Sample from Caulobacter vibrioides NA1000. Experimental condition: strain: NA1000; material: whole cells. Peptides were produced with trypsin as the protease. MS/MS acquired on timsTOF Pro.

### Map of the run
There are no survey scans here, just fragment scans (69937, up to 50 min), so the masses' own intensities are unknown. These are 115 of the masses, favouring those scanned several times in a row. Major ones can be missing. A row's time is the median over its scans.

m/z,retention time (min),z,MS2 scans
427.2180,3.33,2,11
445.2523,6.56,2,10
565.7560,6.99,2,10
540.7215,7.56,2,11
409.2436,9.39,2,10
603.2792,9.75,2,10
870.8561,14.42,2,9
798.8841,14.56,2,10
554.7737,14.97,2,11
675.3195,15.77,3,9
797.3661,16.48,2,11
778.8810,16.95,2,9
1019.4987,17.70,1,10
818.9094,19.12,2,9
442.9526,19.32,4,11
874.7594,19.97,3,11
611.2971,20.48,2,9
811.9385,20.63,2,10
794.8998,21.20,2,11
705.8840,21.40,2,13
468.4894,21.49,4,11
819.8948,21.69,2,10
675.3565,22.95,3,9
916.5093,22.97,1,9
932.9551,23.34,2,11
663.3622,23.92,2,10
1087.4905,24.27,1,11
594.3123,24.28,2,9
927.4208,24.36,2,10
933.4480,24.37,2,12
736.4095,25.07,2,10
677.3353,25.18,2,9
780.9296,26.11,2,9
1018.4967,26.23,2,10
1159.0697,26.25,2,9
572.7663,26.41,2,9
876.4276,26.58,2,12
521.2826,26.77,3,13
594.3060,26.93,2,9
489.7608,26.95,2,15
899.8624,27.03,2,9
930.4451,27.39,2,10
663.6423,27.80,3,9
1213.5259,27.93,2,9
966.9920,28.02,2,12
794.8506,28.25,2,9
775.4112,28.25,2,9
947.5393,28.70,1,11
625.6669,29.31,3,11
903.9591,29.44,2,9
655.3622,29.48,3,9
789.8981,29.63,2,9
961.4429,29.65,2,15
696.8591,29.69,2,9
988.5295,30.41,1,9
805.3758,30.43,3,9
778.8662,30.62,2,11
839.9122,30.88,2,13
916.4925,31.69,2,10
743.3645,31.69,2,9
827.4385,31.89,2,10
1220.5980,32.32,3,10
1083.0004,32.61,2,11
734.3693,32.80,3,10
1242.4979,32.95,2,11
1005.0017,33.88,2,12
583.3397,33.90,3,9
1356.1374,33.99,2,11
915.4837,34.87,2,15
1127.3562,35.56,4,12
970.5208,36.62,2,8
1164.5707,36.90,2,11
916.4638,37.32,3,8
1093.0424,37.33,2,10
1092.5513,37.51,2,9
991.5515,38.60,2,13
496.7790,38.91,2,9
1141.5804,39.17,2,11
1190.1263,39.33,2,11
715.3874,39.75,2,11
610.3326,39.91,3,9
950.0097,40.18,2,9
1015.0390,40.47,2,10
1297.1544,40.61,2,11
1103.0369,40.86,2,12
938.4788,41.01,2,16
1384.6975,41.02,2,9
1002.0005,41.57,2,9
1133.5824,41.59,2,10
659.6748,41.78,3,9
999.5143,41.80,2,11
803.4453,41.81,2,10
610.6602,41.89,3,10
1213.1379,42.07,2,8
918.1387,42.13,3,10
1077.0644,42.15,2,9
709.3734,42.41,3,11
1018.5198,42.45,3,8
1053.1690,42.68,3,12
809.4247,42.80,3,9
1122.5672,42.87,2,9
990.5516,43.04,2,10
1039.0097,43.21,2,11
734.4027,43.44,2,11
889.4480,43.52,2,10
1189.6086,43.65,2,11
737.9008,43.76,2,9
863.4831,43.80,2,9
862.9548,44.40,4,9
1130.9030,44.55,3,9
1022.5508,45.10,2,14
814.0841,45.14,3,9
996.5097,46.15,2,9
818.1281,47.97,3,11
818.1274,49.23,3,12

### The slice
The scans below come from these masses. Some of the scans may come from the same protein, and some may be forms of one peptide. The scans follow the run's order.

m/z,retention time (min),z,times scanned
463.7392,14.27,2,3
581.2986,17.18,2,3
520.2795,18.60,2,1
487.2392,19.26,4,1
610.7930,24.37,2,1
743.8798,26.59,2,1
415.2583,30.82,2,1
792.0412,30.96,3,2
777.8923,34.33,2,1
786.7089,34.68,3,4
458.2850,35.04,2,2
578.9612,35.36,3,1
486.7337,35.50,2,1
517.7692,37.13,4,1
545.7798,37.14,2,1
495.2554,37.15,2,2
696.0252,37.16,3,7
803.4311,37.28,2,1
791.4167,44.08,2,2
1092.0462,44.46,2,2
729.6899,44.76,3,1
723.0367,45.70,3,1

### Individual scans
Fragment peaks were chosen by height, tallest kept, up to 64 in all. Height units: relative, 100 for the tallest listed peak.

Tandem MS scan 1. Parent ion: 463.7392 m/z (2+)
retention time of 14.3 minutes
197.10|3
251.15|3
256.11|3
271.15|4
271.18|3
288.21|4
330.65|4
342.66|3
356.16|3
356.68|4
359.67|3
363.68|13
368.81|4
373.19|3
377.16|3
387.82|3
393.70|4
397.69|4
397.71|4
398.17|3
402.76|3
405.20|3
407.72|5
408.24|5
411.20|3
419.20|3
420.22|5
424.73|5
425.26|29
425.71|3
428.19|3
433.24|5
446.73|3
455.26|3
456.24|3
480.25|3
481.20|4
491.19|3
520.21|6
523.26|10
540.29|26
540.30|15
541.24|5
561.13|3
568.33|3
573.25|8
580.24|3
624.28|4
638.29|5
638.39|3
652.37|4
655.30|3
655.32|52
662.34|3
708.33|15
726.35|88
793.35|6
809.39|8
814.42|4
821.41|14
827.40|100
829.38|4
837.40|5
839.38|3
Possible identities:
1. VTADDHLR, probability 0.99
Protein: Succinate--CoA ligase [ADP-forming] subunit beta (sucC, B8GYZ1)
Peaks accounted for: y7 (827.40); y6 (726.35); y5 (655.32); y3 (425.26); y4 (540.29); y6++ (363.68); y4-NH3 (523.26); y7-H2O (809.39); y3-NH3 (408.24); y5-NH3 (638.29); int. DDHL (481.20); y7-H2O++ (405.20)

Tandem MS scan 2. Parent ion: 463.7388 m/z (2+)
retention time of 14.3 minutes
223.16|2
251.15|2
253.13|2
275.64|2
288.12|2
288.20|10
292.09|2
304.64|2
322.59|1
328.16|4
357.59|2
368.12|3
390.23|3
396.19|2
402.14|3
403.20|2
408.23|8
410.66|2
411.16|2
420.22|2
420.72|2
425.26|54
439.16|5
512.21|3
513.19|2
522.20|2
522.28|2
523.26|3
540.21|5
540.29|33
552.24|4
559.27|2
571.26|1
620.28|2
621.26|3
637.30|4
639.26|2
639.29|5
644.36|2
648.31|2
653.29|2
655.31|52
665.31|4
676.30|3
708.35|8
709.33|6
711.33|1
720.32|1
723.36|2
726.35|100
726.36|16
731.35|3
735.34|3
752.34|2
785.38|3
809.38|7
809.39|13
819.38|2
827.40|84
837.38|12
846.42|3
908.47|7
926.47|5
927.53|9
The same precursor as scan 1 and at about the same time. The peaks in common include scan 1's y3, y4, y5, y6 and y7.
Possible identities:
1. VTADDHLR, probability 0.99
Protein: Succinate--CoA ligase [ADP-forming] subunit beta (sucC, B8GYZ1)
Peaks accounted for: y6 (726.35); y7 (827.40); y3 (425.26); y5 (655.31); y4 (540.29); y7-H2O (809.39); y2 (288.20); y3-NH3 (408.23); y6-H2O (708.35); y6-NH3 (709.33); int. ADDH (439.16); parent (926.47); y5-H2O (637.30); y5++ (328.16); b6-H2O (621.26); int. DDH (368.12); y4-NH3 (523.26); int. TAD (288.12); y4-H2O (522.28)

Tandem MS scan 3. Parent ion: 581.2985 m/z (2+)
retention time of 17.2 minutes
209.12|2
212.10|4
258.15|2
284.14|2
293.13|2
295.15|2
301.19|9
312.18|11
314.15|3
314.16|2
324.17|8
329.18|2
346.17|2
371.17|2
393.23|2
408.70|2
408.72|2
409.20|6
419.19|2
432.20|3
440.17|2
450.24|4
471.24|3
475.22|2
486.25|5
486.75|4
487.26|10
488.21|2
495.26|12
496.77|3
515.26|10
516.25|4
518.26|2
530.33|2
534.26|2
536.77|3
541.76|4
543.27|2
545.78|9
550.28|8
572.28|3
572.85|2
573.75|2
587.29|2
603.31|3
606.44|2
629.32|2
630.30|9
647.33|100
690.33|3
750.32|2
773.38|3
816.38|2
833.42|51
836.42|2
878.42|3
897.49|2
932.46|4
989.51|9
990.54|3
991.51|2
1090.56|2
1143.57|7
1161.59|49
Possible identities:
1. ATGVWPTHHR, probability 0.99
Protein: Succinate--CoA ligase [ADP-forming] subunit beta (sucC, B8GYZ1)
Peaks accounted for: y5 (647.33); y6 (833.42); parent (1161.59); y8++ (495.26); y2 (312.18); b5 (515.26); y5-NH3 (630.30); y9++ (545.78); y8 (989.51); a4 (301.19); y5++ (324.17); y4 (550.28); y8-H2O++ (486.25); b3-H2O (212.10); y8-NH3++ (486.75); y3-NH3 (432.20); y9-H2O++ (536.77); y6-NH3 (816.38); y6-NH3++ (408.70); y9 (1090.56); y2-NH3 (295.15); b4 (329.18); y5-H2O (629.32); int. TGV (258.15); int. WP (284.14)

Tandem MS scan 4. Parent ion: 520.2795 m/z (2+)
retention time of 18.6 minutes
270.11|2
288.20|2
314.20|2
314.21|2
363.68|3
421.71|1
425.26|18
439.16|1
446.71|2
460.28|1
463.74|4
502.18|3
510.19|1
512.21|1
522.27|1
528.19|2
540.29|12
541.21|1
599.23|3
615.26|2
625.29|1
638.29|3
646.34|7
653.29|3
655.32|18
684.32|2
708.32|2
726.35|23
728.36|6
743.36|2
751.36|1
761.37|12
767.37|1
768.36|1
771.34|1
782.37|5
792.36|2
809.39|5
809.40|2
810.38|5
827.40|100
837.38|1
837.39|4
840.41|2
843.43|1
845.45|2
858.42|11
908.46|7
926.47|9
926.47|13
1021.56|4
Compared with scan 1, this peptide measures about 113.08 Da heavier. Recurring here: scan 1's y3, y4, y5, y6, y6++ and y7.
Possible identities:
1. IVTADDHLR, probability 0.99
Protein: Succinate--CoA ligase [ADP-forming] subunit beta (sucC, B8GYZ1)
Peaks accounted for: y7 (827.40); y6 (726.35); y3 (425.26); y5 (655.32); y4 (540.29); y8 (926.47); y8-H2O (908.46); y7-NH3 (810.38); y7-H2O (809.39); y8++ (463.74); y5-NH3 (638.29); y6++ (363.68); b3 (314.21); y2 (288.20); y4-H2O (522.27); int. ADDH (439.16)

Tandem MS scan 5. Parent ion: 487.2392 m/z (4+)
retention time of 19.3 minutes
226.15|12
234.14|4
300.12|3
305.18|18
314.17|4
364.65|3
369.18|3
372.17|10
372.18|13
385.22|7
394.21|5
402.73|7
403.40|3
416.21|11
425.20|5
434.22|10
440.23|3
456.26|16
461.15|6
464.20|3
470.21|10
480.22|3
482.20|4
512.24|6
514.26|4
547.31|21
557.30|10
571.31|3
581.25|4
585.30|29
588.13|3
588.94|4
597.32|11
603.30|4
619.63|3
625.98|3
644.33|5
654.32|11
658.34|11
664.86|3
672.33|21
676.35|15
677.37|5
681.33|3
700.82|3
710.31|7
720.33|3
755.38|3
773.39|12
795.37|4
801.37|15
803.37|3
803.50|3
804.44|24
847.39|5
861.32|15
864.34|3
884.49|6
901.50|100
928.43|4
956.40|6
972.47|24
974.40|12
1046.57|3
Possible identities:
1. ALRDESEEDPKEIEASK, probability 0.99
Protein: Succinate--CoA ligase [ADP-forming] subunit beta (sucC, B8GYZ1)
Peaks accounted for: y8 (901.50); b5 (585.30); y7 (804.44); y5 (547.31); b6 (672.33); y3 (305.18); b4 (456.26); y6 (676.35); b7 (801.37); int. PK (226.15); b6-H2O (654.32); y4-H2O (416.21); y6-H2O (658.34); int. PKEIE (597.32); y4 (434.22); a5 (557.30); y7++ (402.73); int. LRD (385.22); y8-NH3 (884.49); int. DESE (461.15); y7-NH3++ (394.21); int. IEA (314.17); y2 (234.14); int. LRDE (514.26); y12++ (681.33); y14++ (803.37)

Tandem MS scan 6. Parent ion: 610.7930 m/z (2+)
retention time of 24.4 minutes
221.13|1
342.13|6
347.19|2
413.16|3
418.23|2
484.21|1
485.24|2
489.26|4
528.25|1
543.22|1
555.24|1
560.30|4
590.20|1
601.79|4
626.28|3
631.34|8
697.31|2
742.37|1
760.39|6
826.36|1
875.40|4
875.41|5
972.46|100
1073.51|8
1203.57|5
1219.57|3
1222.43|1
Possible identities:
1. FTPDEAAAAAEK, probability 0.99
Protein: Succinate--CoA ligase [ADP-forming] subunit beta (sucC, B8GYZ1)
Peaks accounted for: y10 (972.46); y7 (631.34); y11 (1073.51); int. PDE (342.13); y8 (760.39); y9 (875.41); y5 (489.26); y6 (560.30); parent-H2O++ (601.79); y4 (418.23); y3 (347.19); y8-H2O (742.37); a2 (221.13); y11-H2O++ (528.25); int. PDEAAA (555.24)

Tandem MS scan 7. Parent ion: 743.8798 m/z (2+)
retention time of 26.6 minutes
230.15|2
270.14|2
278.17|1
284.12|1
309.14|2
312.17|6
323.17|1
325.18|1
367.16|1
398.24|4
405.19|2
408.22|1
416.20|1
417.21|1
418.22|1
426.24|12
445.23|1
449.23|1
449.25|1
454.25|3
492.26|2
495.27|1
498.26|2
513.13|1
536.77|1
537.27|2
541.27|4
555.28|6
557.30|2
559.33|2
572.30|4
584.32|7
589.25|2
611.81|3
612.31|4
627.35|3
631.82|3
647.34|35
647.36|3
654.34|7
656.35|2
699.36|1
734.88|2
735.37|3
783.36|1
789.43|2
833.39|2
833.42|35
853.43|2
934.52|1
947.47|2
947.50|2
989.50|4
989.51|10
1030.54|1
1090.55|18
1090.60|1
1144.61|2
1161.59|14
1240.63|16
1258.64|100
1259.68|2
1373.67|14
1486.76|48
Against scan 3, this peptide measures about 325.16 Da heavier. Recurring here: that scan's y2, y5, y6, y8 and y9. Moved by the same mass: that scan's b4 to 654.34 (b7 here).
Possible identities:
1. IDPATGVWPTHHR, probability 0.99
Protein: Succinate--CoA ligase [ADP-forming] subunit beta (sucC, B8GYZ1)
Peaks accounted for: y11 (1258.64); parent (1486.76); y5 (647.34); y6 (833.42); y9 (1090.55); y11-H2O (1240.63); y10 (1161.59); y12 (1373.67); int. PATGV (426.24); y8 (989.51); b7 (654.34); y2 (312.17); b6 (555.28); y10-H2O++ (572.30); int. PATGVW (612.31); parent-NH3++ (735.37); b5 (498.26); parent-H2O++ (734.88); b6-H2O (537.27); y3 (449.23); y6++ (417.21); y9-H2O++ (536.77)

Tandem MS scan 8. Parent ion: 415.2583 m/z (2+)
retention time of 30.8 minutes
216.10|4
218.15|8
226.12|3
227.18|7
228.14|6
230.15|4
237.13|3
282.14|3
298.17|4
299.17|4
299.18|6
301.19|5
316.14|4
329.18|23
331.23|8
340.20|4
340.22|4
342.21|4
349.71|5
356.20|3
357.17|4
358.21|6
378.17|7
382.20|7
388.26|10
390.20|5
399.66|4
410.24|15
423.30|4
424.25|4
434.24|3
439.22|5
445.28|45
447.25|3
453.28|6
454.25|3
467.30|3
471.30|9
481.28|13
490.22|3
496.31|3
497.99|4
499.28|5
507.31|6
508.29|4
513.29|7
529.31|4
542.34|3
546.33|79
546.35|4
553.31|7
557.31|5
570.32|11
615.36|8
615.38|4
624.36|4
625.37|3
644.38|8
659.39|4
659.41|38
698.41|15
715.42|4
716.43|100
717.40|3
Possible identities:
1. LGLTGGLAK, probability 0.99
Protein: Succinate--CoA ligase [ADP-forming] subunit beta (sucC, B8GYZ1)
Peaks accounted for: y8 (716.43); y6 (546.33); y5 (445.28); y7 (659.41); int. GLTG (329.18); y8-H2O (698.41); b6-H2O (481.28); y4 (388.26); a6 (471.30); y3 (331.23); y2 (218.15); int. GGL (228.14); y8-H2O++ (349.71); b6 (499.28); int. GGLA (299.17); b5-H2O (424.25)

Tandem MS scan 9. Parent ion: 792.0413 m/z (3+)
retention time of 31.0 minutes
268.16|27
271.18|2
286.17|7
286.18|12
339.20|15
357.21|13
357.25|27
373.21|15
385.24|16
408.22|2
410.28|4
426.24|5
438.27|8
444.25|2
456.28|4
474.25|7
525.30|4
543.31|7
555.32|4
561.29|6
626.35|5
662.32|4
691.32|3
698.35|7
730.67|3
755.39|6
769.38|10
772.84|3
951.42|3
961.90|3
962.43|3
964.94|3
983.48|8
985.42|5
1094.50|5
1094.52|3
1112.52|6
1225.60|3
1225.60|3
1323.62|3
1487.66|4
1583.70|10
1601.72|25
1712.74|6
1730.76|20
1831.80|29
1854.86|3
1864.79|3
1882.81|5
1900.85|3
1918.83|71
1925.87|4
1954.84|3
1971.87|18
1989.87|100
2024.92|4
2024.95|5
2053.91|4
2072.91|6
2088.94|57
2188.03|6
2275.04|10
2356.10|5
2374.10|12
Possible identities:
1. VSVVASTEGGM[Oxidation]DIEDVAHSTPEK, probability 0.99
Protein: Succinate--CoA ligase [ADP-forming] subunit beta (sucC, B8GYZ1)
Peaks accounted for: y19 (1989.87); y18 (1918.83); y20 (2088.94); y17 (1831.80); a4 (357.25); b3-H2O (268.16); y15 (1601.72); y16 (1730.76); y19-H2O (1971.87); b4 (385.24); y3 (373.21); int. SVVA (357.21); parent (2374.10); b3 (286.18); y22 (2275.04); y15-H2O (1583.70); y7 (769.38); y9 (983.48); b5-H2O (438.27); b6 (543.31); y6 (698.35); y4 (474.25); b8-H2O (755.39); y10 (1112.52); y5 (561.29); y21 (2188.03); y16-H2O (1712.74); y21++ (1094.50); b7-H2O (626.35); y20-CH4SO (2024.95); b19-H2O (1882.81); b5 (456.28); y19-CH4SO (1925.87); b6-H2O (525.30); y13 (1487.66); y14++ (772.84); y11 (1225.60); y18-NH3++ (951.42); y12-NH3 (1323.62); b19 (1900.85)

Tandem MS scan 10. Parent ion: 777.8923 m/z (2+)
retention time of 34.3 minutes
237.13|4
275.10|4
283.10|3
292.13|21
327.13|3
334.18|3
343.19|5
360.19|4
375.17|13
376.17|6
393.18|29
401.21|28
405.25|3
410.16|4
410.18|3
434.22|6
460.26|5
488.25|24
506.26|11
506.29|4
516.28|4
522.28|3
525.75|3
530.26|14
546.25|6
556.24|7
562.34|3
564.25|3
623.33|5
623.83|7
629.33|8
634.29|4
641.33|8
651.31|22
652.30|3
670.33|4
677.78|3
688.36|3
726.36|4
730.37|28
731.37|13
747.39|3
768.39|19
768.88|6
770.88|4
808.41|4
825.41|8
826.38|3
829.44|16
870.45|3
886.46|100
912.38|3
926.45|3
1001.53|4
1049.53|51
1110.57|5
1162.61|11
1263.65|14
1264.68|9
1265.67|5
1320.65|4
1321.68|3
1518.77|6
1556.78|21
Possible identities:
1. YQTLYGVTVEPER, probability 0.99
Protein: Aminotransferase (CCNA_02539, A0A0H3CCD5)
Peaks accounted for: y8 (886.46); y9 (1049.53); b3 (393.18); y3 (401.21); y6 (730.37); b4-H2O (488.25); b5-H2O (651.31); b2 (292.13); y7 (829.44); y4 (530.26); y11 (1263.65); b3-H2O (375.17); b4 (506.26); y10 (1162.61); b7 (825.41); y5 (629.33); y11-NH3++ (623.83); parent-H2O++ (768.88); y11-H2O++ (623.33); b6 (726.36); b2-NH3 (275.10); b8 (926.45); b5-NH3 (652.30)

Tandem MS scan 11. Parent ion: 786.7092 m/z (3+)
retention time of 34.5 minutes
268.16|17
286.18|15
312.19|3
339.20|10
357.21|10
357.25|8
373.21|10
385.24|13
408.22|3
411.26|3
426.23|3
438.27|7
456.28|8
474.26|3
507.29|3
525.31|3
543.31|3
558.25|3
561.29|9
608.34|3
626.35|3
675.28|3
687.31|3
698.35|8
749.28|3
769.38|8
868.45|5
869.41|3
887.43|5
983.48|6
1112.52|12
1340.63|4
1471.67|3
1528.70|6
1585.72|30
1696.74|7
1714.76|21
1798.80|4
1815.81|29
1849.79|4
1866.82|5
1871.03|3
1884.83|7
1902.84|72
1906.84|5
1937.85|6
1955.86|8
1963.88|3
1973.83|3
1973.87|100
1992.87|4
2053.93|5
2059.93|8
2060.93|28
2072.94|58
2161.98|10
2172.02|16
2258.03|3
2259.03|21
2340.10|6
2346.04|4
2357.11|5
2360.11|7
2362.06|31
Against scan 9, this peptide measures about 16.00 Da lighter. Recurring here: that scan's b6, y3, y4, y5, y6, y7, y9 and y10. Moved by the same mass: that scan's y13 to 1471.67, y15 to 1585.72, y16 to 1714.76, y17 to 1815.81, y18 to 1902.84.
Possible identities:
1. VSVVASTEGGMDIEDVAHSTPEK, probability 0.99
Protein: Succinate--CoA ligase [ADP-forming] subunit beta (sucC, B8GYZ1)
Peaks accounted for: y19 (1973.87); y18 (1902.84); y20 (2072.94); y15 (1585.72); y17 (1815.81); y16 (1714.76); y22 (2259.03); b3-H2O (268.16); y21 (2172.02); b3 (286.18); b4 (385.24); y10 (1112.52); int. SVVA (357.21); y3 (373.21); y5 (561.29); y19-H2O (1955.86); y6 (698.35); y7 (769.38); a4 (357.25); b5 (456.28); y16-H2O (1696.74); b5-H2O (438.27); y9 (983.48); y14 (1528.70); y8 (868.45); y12 (1340.63); y17-NH3 (1798.80); y13 (1471.67); b7-H2O (626.35); b6-H2O (525.31); y4 (474.26); b6 (543.31)
Likely also present: TVGADAC[Carbamidomethyl]LVVTPYYNRPSQEGMYQHYK [z=4] - b7 (675.28); b9 (887.43); y15 (1963.88); y16 (2060.93); y17 (2161.98); y19 (2360.11)

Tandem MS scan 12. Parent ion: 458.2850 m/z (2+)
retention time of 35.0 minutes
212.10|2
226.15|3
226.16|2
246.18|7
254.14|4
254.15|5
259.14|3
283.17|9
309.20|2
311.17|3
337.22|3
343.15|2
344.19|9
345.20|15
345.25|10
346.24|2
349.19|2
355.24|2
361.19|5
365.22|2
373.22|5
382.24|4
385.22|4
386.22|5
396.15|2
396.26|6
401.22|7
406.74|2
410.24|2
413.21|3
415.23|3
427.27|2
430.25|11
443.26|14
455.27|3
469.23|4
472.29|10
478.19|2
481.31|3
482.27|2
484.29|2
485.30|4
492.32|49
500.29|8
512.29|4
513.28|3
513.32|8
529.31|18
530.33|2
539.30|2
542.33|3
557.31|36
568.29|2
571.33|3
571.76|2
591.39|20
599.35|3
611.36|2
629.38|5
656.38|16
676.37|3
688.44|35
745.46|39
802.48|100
Possible identities:
1. LGGPVFVVK, probability 0.99
Protein: Succinate--CoA ligase [ADP-forming] subunit beta (sucC, B8GYZ1)
Peaks accounted for: y8 (802.48); y4 (492.32); y7 (745.46); y6 (688.44); y5 (591.39); int. PVFV (443.26); y3 (345.25); int. PVF (344.19); y2 (246.18); int. GPVF (401.22); int. GPV (254.15); int. PVFVV (542.33); b6 (571.33); int. GGPV (311.17); int. GGP (212.10)

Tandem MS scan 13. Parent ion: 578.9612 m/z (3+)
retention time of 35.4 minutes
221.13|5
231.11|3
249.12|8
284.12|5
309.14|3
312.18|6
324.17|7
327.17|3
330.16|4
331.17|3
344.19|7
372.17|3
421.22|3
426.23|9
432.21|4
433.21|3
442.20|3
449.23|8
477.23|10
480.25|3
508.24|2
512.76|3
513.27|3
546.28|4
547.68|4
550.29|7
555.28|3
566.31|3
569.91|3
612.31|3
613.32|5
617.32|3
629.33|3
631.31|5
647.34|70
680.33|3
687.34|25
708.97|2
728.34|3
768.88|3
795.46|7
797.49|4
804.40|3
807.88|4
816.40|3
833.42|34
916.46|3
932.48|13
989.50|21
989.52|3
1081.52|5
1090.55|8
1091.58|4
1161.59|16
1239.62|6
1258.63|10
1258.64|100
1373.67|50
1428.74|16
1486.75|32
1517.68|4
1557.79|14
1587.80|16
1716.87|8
Relative to scan 7, the neutral mass is about 248.12 Da heavier. The peaks in common include scan 7's y3, y5, y6, y8, y9, y10, y11 and y12.
Possible identities:
1. FTIDPATGVWPTHHR, probability 0.99
Protein: Succinate--CoA ligase [ADP-forming] subunit beta (sucC, B8GYZ1)
Peaks accounted for: y11 (1258.64); y5 (647.34); y12 (1373.67); y6 (833.42); y13 (1486.75); y12++ (687.34); y8 (989.50); y10 (1161.59); y14 (1587.80); y7 (932.48); b4 (477.23); int. PATGV (426.23); y9 (1090.55); b2 (249.12); y3 (449.23); y4 (550.29); y5++ (324.17); b3-H2O (344.19); y2 (312.18); int. DPA (284.12); a2 (221.13); int. TID (330.16); y3-NH3 (432.21); int. PATG (327.17); y6-NH3 (816.40); b2-H2O (231.11); y5-H2O (629.33)

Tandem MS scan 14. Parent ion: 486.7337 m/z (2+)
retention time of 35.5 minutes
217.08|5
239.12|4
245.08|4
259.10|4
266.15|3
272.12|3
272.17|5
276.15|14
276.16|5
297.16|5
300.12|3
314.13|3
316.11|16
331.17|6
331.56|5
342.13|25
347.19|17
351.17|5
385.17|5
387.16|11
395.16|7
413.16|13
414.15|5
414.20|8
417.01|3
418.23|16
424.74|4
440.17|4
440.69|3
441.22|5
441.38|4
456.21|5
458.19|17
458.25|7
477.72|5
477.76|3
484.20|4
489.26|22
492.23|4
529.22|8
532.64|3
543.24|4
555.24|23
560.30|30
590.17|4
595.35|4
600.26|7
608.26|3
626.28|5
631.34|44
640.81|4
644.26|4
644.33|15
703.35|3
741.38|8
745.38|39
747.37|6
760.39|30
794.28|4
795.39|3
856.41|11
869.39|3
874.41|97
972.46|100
Relative to scan 6, this peptide measures about 248.12 Da lighter. Shared peaks include that scan's y3, y4, y5, y6, y7 and y8.
Possible identities:
1. PDEAAAAAEK, probability 0.99
Protein: Succinate--CoA ligase [ADP-forming] subunit beta (sucC, B8GYZ1)
Peaks accounted for: parent (972.46); y7 (631.34); y8 (760.39); y6 (560.30); b3 (342.13); b6 (555.24); y5 (489.26); y3 (347.19); int. DEA (316.11); y4 (418.23); y2 (276.15); b4 (413.16); b4-H2O (395.16); parent-H2O++ (477.72); b7 (626.28); a5 (456.21); a4 (385.17); b5 (484.20); int. EAA (272.12); b7-H2O (608.26)

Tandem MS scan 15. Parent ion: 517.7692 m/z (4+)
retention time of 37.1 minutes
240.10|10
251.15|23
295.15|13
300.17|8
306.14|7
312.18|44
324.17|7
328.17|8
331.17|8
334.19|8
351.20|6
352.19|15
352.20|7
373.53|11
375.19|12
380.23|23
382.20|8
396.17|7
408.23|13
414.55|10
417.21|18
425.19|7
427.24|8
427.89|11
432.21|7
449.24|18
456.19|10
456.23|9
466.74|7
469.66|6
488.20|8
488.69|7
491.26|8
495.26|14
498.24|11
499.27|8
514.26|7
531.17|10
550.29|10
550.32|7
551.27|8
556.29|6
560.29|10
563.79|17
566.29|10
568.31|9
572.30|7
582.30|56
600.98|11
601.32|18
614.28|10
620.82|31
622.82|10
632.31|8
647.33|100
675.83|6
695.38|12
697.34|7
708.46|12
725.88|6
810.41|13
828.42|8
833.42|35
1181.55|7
Compared with scan 13, this peptide measures about 333.19 Da heavier. Recurring here: scan 13's y2, y3, y4, y5, y5++ and y6.
Possible identities:
1. IHTFTIDPAT[Dehydrated]GVWPTHHR, probability 0.85
Protein: Succinate--CoA ligase [ADP-forming] subunit beta (sucC, B8GYZ1)
Peaks accounted for: y5 (647.33); b5-H2O (582.30); y2 (312.18); y6 (833.42); y11++ (620.82); b2 (251.15); y6++ (417.21); y3 (449.24); y10-NH3++ (563.79); b3 (352.19); y8++ (495.26); int. PAT[Dehydrated]GV (408.23); y2-NH3 (295.15); b15++ (810.41); b6-H2O (695.38); y4 (550.29); b3-H2O (334.19); b7 (828.42); b4 (499.27); y5++ (324.17); y10++ (572.30); y7++ (466.74); y3-NH3 (432.21); y13-H2O++ (725.88)

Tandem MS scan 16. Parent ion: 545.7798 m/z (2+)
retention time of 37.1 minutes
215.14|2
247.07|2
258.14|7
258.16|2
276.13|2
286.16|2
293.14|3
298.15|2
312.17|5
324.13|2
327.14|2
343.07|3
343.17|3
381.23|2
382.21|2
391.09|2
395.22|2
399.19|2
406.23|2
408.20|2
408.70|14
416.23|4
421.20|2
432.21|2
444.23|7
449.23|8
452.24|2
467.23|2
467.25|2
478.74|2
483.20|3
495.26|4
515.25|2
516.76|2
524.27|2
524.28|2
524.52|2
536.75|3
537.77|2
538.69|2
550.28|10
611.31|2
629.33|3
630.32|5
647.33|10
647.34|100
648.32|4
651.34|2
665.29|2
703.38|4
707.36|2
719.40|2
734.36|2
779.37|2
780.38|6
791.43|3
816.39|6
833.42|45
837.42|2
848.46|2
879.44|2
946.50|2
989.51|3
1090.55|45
Against scan 3, this peptide measures about 71.04 Da lighter. Shared peaks include scan 3's y2, y4, y5, y6, y8 and y8++. Moved by the same mass: scan 3's b4 to 258.14 (b3 here), b5 to 444.23 (b4 here).
Possible identities:
1. TGVWPTHHR, probability 0.99
Protein: Succinate--CoA ligase [ADP-forming] subunit beta (sucC, B8GYZ1)
Peaks accounted for: y5 (647.34); parent (1090.55); y6 (833.42); y6-NH3++ (408.70); y4 (550.28); y3 (449.23); b4 (444.23); b3 (258.14); y6-NH3 (816.39); y2 (312.17); y5-NH3 (630.32); y8++ (495.26); a4 (416.23); y5-H2O (629.33); y8 (989.51); y3-NH3 (432.21); int. VW-CO (258.16); int. VW (286.16); b7 (779.37); y6-H2O++ (408.20)

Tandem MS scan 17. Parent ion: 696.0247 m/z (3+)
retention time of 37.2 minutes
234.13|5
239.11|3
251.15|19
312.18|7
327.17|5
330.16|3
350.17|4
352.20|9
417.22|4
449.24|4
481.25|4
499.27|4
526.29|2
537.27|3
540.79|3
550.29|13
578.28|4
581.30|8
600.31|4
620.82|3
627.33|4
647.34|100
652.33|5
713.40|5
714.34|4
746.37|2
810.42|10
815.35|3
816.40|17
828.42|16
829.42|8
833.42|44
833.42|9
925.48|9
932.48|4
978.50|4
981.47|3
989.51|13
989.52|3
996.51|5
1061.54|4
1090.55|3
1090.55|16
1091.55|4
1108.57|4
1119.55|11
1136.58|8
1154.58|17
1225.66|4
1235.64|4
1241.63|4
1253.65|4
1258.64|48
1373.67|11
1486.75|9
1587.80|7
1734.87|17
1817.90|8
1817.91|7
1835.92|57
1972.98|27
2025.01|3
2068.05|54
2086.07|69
Relative to scan 15, this peptide measures about 18.00 Da heavier. The peaks in common include scan 15's b3, b4, b7, y2, y3, y4, y5 and y6. Moved by the same mass, divided by the ion's charge: scan 15's y10++ to 581.30.
Possible identities:
1. IHTFTIDPATGVWPTHHR, probability 0.99
Protein: Succinate--CoA ligase [ADP-forming] subunit beta (sucC, B8GYZ1)
Peaks accounted for: y5 (647.34); parent (2086.07); y16 (1835.92); y11 (1258.64); y6 (833.42); y17 (1972.98); b2 (251.15); y15 (1734.87); b11 (1154.58); b7 (828.42); y9 (1090.55); y4 (550.29); y8 (989.51); y12 (1373.67); b7-H2O (810.42); b8 (925.48); b3 (352.20); y13 (1486.75); b11-H2O (1136.58); y10++ (581.30); y14 (1587.80); y16-H2O (1817.91); y2 (312.18); int. PATG (327.17); b9 (996.51); b6 (713.40); int. TFT (350.17); b12 (1253.65); b5 (600.31); b9-H2O (978.50); y7 (932.48); b4 (499.27); b12-H2O (1235.64); a12 (1225.66); y3 (449.24); y9 13C (1091.55); b12++ (627.33); y11-H2O++ (620.82); int. HT (239.11); y9-NH3++ (537.27)

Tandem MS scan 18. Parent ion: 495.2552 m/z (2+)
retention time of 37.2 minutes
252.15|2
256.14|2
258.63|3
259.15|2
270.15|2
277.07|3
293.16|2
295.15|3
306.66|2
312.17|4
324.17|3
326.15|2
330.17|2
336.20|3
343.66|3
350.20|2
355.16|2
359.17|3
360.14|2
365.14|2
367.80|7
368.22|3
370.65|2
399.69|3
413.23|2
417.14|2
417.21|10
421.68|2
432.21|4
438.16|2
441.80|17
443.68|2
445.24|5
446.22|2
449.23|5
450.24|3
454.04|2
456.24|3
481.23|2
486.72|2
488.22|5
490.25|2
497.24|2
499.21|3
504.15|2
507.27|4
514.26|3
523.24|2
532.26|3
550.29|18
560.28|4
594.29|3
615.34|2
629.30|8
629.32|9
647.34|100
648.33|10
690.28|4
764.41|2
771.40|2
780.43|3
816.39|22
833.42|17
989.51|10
Compared with scan 16, this peptide measures about 101.05 Da lighter. The peaks in common include that scan's y2, y3, y4, y5 and y6.
Possible identities:
1. GVWPTHHR, probability 0.99
Protein: Succinate--CoA ligase [ADP-forming] subunit beta (sucC, B8GYZ1)
Peaks accounted for: y5 (647.34); y6-NH3 (816.39); y4 (550.29); y6 (833.42); y6++ (417.21); y5-H2O (629.32); y3 (449.23); y2 (312.17); y3-NH3 (432.21); y5++ (324.17); y2-NH3 (295.15)

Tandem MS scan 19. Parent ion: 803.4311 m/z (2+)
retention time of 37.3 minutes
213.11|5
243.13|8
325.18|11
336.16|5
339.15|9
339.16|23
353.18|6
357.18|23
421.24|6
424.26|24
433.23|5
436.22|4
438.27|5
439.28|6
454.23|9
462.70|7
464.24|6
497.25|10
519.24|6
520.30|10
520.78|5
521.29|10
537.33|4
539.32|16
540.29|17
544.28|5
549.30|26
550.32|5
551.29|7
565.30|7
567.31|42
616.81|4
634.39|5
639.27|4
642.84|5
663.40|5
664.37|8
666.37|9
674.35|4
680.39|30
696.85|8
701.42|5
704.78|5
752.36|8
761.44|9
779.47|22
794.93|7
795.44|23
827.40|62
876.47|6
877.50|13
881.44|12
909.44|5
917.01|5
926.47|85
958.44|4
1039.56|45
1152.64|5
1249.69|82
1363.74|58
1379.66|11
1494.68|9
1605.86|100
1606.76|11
Against scan 4, the neutral mass is about 566.30 Da heavier. The peaks in common include scan 4's y4, y7 and y8.
Possible identities:
1. EINPLIVTADDHLR, probability 0.99
Protein: Succinate--CoA ligase [ADP-forming] subunit beta (sucC, B8GYZ1)
Peaks accounted for: parent (1605.86); y8 (926.47); y11 (1249.69); y7 (827.40); y12 (1363.74); y9 (1039.56); b5 (567.31); b6 (680.39); b5-H2O (549.30); b3 (357.18); b3-H2O (339.16); b7 (779.47); y4 (540.29); b4 (454.23); b2 (243.13); y10 (1152.64); int. INPL (438.27); y8-NH3 (909.44); b4-H2O (436.22)

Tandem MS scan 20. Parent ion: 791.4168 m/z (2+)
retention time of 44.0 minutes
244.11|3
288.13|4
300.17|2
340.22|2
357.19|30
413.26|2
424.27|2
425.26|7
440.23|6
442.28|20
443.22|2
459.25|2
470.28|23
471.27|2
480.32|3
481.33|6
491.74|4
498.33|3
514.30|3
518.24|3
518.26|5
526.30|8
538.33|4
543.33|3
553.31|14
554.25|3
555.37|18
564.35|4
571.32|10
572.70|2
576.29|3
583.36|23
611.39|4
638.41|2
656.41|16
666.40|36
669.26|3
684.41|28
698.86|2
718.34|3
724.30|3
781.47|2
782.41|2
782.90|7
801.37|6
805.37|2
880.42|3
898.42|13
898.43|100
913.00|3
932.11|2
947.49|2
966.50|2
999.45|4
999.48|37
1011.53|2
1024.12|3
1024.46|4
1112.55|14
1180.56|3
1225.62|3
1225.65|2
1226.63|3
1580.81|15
Possible identities:
1. LGWLLTPPGEDLDR, probability 0.90
Protein: Aminotransferase (CCNA_02539, A0A0H3CCD5)
Peaks accounted for: y8 (898.43); y9 (999.48); b6-H2O (666.40); b3 (357.19); b6 (684.41); b5 (583.36); b4 (470.28); a4 (442.28); a5 (555.37); a6 (656.41); y10 (1112.55); parent-NH3++ (782.90); y7 (801.37); y4 (518.26); int. WLLT (514.30); int. GW (244.11); y8-H2O (880.42); int. WL (300.17); parent-H2O++ (782.41); b7 (781.47); y11 (1225.65)

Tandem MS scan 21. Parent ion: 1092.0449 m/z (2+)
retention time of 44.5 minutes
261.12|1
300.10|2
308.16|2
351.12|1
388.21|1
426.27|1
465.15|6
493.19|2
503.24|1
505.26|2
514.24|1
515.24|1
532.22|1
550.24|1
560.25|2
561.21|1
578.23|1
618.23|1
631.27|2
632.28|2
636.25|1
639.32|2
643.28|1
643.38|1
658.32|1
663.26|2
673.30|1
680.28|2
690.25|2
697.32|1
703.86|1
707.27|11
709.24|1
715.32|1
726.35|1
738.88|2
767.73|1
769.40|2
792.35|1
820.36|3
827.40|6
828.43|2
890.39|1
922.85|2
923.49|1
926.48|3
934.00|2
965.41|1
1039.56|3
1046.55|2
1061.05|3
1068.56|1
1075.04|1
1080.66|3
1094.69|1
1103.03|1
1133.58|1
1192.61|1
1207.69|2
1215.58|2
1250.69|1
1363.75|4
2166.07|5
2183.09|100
Relative to scan 19, this peptide measures about 577.23 Da heavier. Recurring here: scan 19's y7, y8, y9 and y12. Moved by the same mass: scan 19's b2 to 820.36 (b7 here).
Possible identities:
1. DMAM[Oxidation]LEINPLIVTADDHLR, probability 0.80
2. DM[Oxidation]AMLEINPLIVTADDHLR, probability 0.10
Protein: Succinate--CoA ligase [ADP-forming] subunit beta (sucC, B8GYZ1)
Fragments explained for the leading candidate: parent (2183.09); b6 (707.27); y7 (827.40); b4 (465.15); y12 (1363.75); y9 (1039.56); y8 (926.48); b7 (820.36); b3-H2O (300.10); a5 (550.24); y6 (726.35); b5 (578.23); b6-CH4SO (643.28); b5-CH4SO (514.24)

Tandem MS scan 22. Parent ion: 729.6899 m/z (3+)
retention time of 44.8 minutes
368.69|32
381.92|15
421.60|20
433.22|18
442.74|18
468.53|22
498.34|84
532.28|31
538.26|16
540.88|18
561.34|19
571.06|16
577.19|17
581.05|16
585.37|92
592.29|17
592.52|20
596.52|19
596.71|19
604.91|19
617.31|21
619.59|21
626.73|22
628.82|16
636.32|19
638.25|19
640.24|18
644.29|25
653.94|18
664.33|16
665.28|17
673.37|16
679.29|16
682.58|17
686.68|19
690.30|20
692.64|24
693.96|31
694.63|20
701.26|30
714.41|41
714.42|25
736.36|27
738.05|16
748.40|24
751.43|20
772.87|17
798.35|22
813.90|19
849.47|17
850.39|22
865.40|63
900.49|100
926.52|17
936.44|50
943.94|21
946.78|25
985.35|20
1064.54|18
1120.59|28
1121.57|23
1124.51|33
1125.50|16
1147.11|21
Possible identities:
1. AHDILDAEAMGYWESPLLR, probability 0.99
Protein: Aminotransferase (CCNA_02539, A0A0H3CCD5)
Peaks accounted for: y7 (900.49); y5 (585.37); y4 (498.34); b8 (865.40); b9 (936.44); y6 (714.41); b11 (1124.51); b7++ (368.69); y8++ (532.28); y9 (1120.59); b7 (736.36); b12++ (644.29); y10-H2O++ (617.31)

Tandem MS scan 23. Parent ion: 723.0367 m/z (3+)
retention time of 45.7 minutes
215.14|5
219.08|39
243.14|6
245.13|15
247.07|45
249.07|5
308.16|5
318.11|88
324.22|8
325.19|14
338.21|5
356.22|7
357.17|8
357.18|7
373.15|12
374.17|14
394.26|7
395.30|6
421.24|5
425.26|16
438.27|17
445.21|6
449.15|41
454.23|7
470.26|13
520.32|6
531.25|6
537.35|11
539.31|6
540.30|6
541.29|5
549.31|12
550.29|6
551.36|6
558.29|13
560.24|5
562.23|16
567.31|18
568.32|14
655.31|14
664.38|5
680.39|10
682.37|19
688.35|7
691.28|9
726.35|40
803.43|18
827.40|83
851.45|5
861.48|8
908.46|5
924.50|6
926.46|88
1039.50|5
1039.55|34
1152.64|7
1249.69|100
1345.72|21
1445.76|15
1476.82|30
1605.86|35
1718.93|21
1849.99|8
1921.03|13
Relative to scan 19, this peptide measures about 561.24 Da heavier. The peaks in common include that scan's y4, y7, y8, y9, y10 and y11.
Possible identities:
1. DMAMLEINPLIVTADDHLR, probability 0.99
Protein: Succinate--CoA ligase [ADP-forming] subunit beta (sucC, B8GYZ1)
Peaks accounted for: y11 (1249.69); y8 (926.46); b3 (318.11); y7 (827.40); b2 (247.07); b4 (449.15); y6 (726.35); a2 (219.08); y14 (1605.86); y9 (1039.55); y13 (1476.82); y15 (1718.93); y12-H2O (1345.72); y12++ (682.37); y14++ (803.43); int. INPL (438.27); y3 (425.26); b5 (562.23); int. ML (245.13); y5 (655.31); int. INP (325.19); int. MLE (374.17); y17 (1921.03); int. LEIN (470.26); b6 (691.28); y16 (1849.99); y10 (1152.64); int. LEI (356.22); int. LE (243.14); int. AMLE (445.21); y4 (540.30); y15-NH3++ (851.45); int. LE-CO (215.14); y8-H2O (908.46); int. LEI-H2O (338.21)

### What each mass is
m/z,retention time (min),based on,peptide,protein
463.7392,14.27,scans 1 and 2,VTADDHLR,sucC
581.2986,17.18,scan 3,ATGVWPTHHR,sucC
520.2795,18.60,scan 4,IVTADDHLR,sucC
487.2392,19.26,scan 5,ALRDESEEDPKEIEASK,sucC
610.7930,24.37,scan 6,FTPDEAAAAAEK,sucC
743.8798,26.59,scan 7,IDPATGVWPTHHR,sucC
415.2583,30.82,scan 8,LGLTGGLAK,sucC
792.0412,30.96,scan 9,VSVVASTEGGM[Oxidation]DIEDVAHSTPEK,sucC
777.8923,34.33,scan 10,YQTLYGVTVEPER,Aminotransferase (A0A0H3CCD5)
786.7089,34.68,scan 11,VSVVASTEGGMDIEDVAHSTPEK,sucC
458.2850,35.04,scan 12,LGGPVFVVK,sucC
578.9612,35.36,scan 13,FTIDPATGVWPTHHR,sucC
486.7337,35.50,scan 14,PDEAAAAAEK,sucC
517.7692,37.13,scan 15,IHTFTIDPAT[Dehydrated]GVWPTHHR,sucC
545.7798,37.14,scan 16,TGVWPTHHR,sucC
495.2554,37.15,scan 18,GVWPTHHR,sucC
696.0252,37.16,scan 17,IHTFTIDPATGVWPTHHR,sucC
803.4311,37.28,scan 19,EINPLIVTADDHLR,sucC
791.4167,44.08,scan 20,LGWLLTPPGEDLDR,Aminotransferase (A0A0H3CCD5)
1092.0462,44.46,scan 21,DMAM[Oxidation]LEINPLIVTADDHLR (site uncertain),sucC
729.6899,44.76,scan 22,AHDILDAEAMGYWESPLLR,Aminotransferase (A0A0H3CCD5)
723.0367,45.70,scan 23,DMAMLEINPLIVTADDHLR,sucC

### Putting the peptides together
- Scans 1, 2, 3, 4, 5, 6, 7, 8, 9, 11, 12, 13, 14, 15, 16, 17, 18, 19, 21 and 23: 16 peptides of Succinate--CoA ligase [ADP-forming] subunit beta (sucC, B8GYZ1). These scans cover residues 26-46, 131-171, 177-185, 202-220 and 241-257 of its 399 residues.
- Scans 10, 20 and 22: 3 peptides of Aminotransferase (CCNA_02539, A0A0H3CCD5). These scans cover residues 47-65, 72-84 and 232-245 of its 381 residues.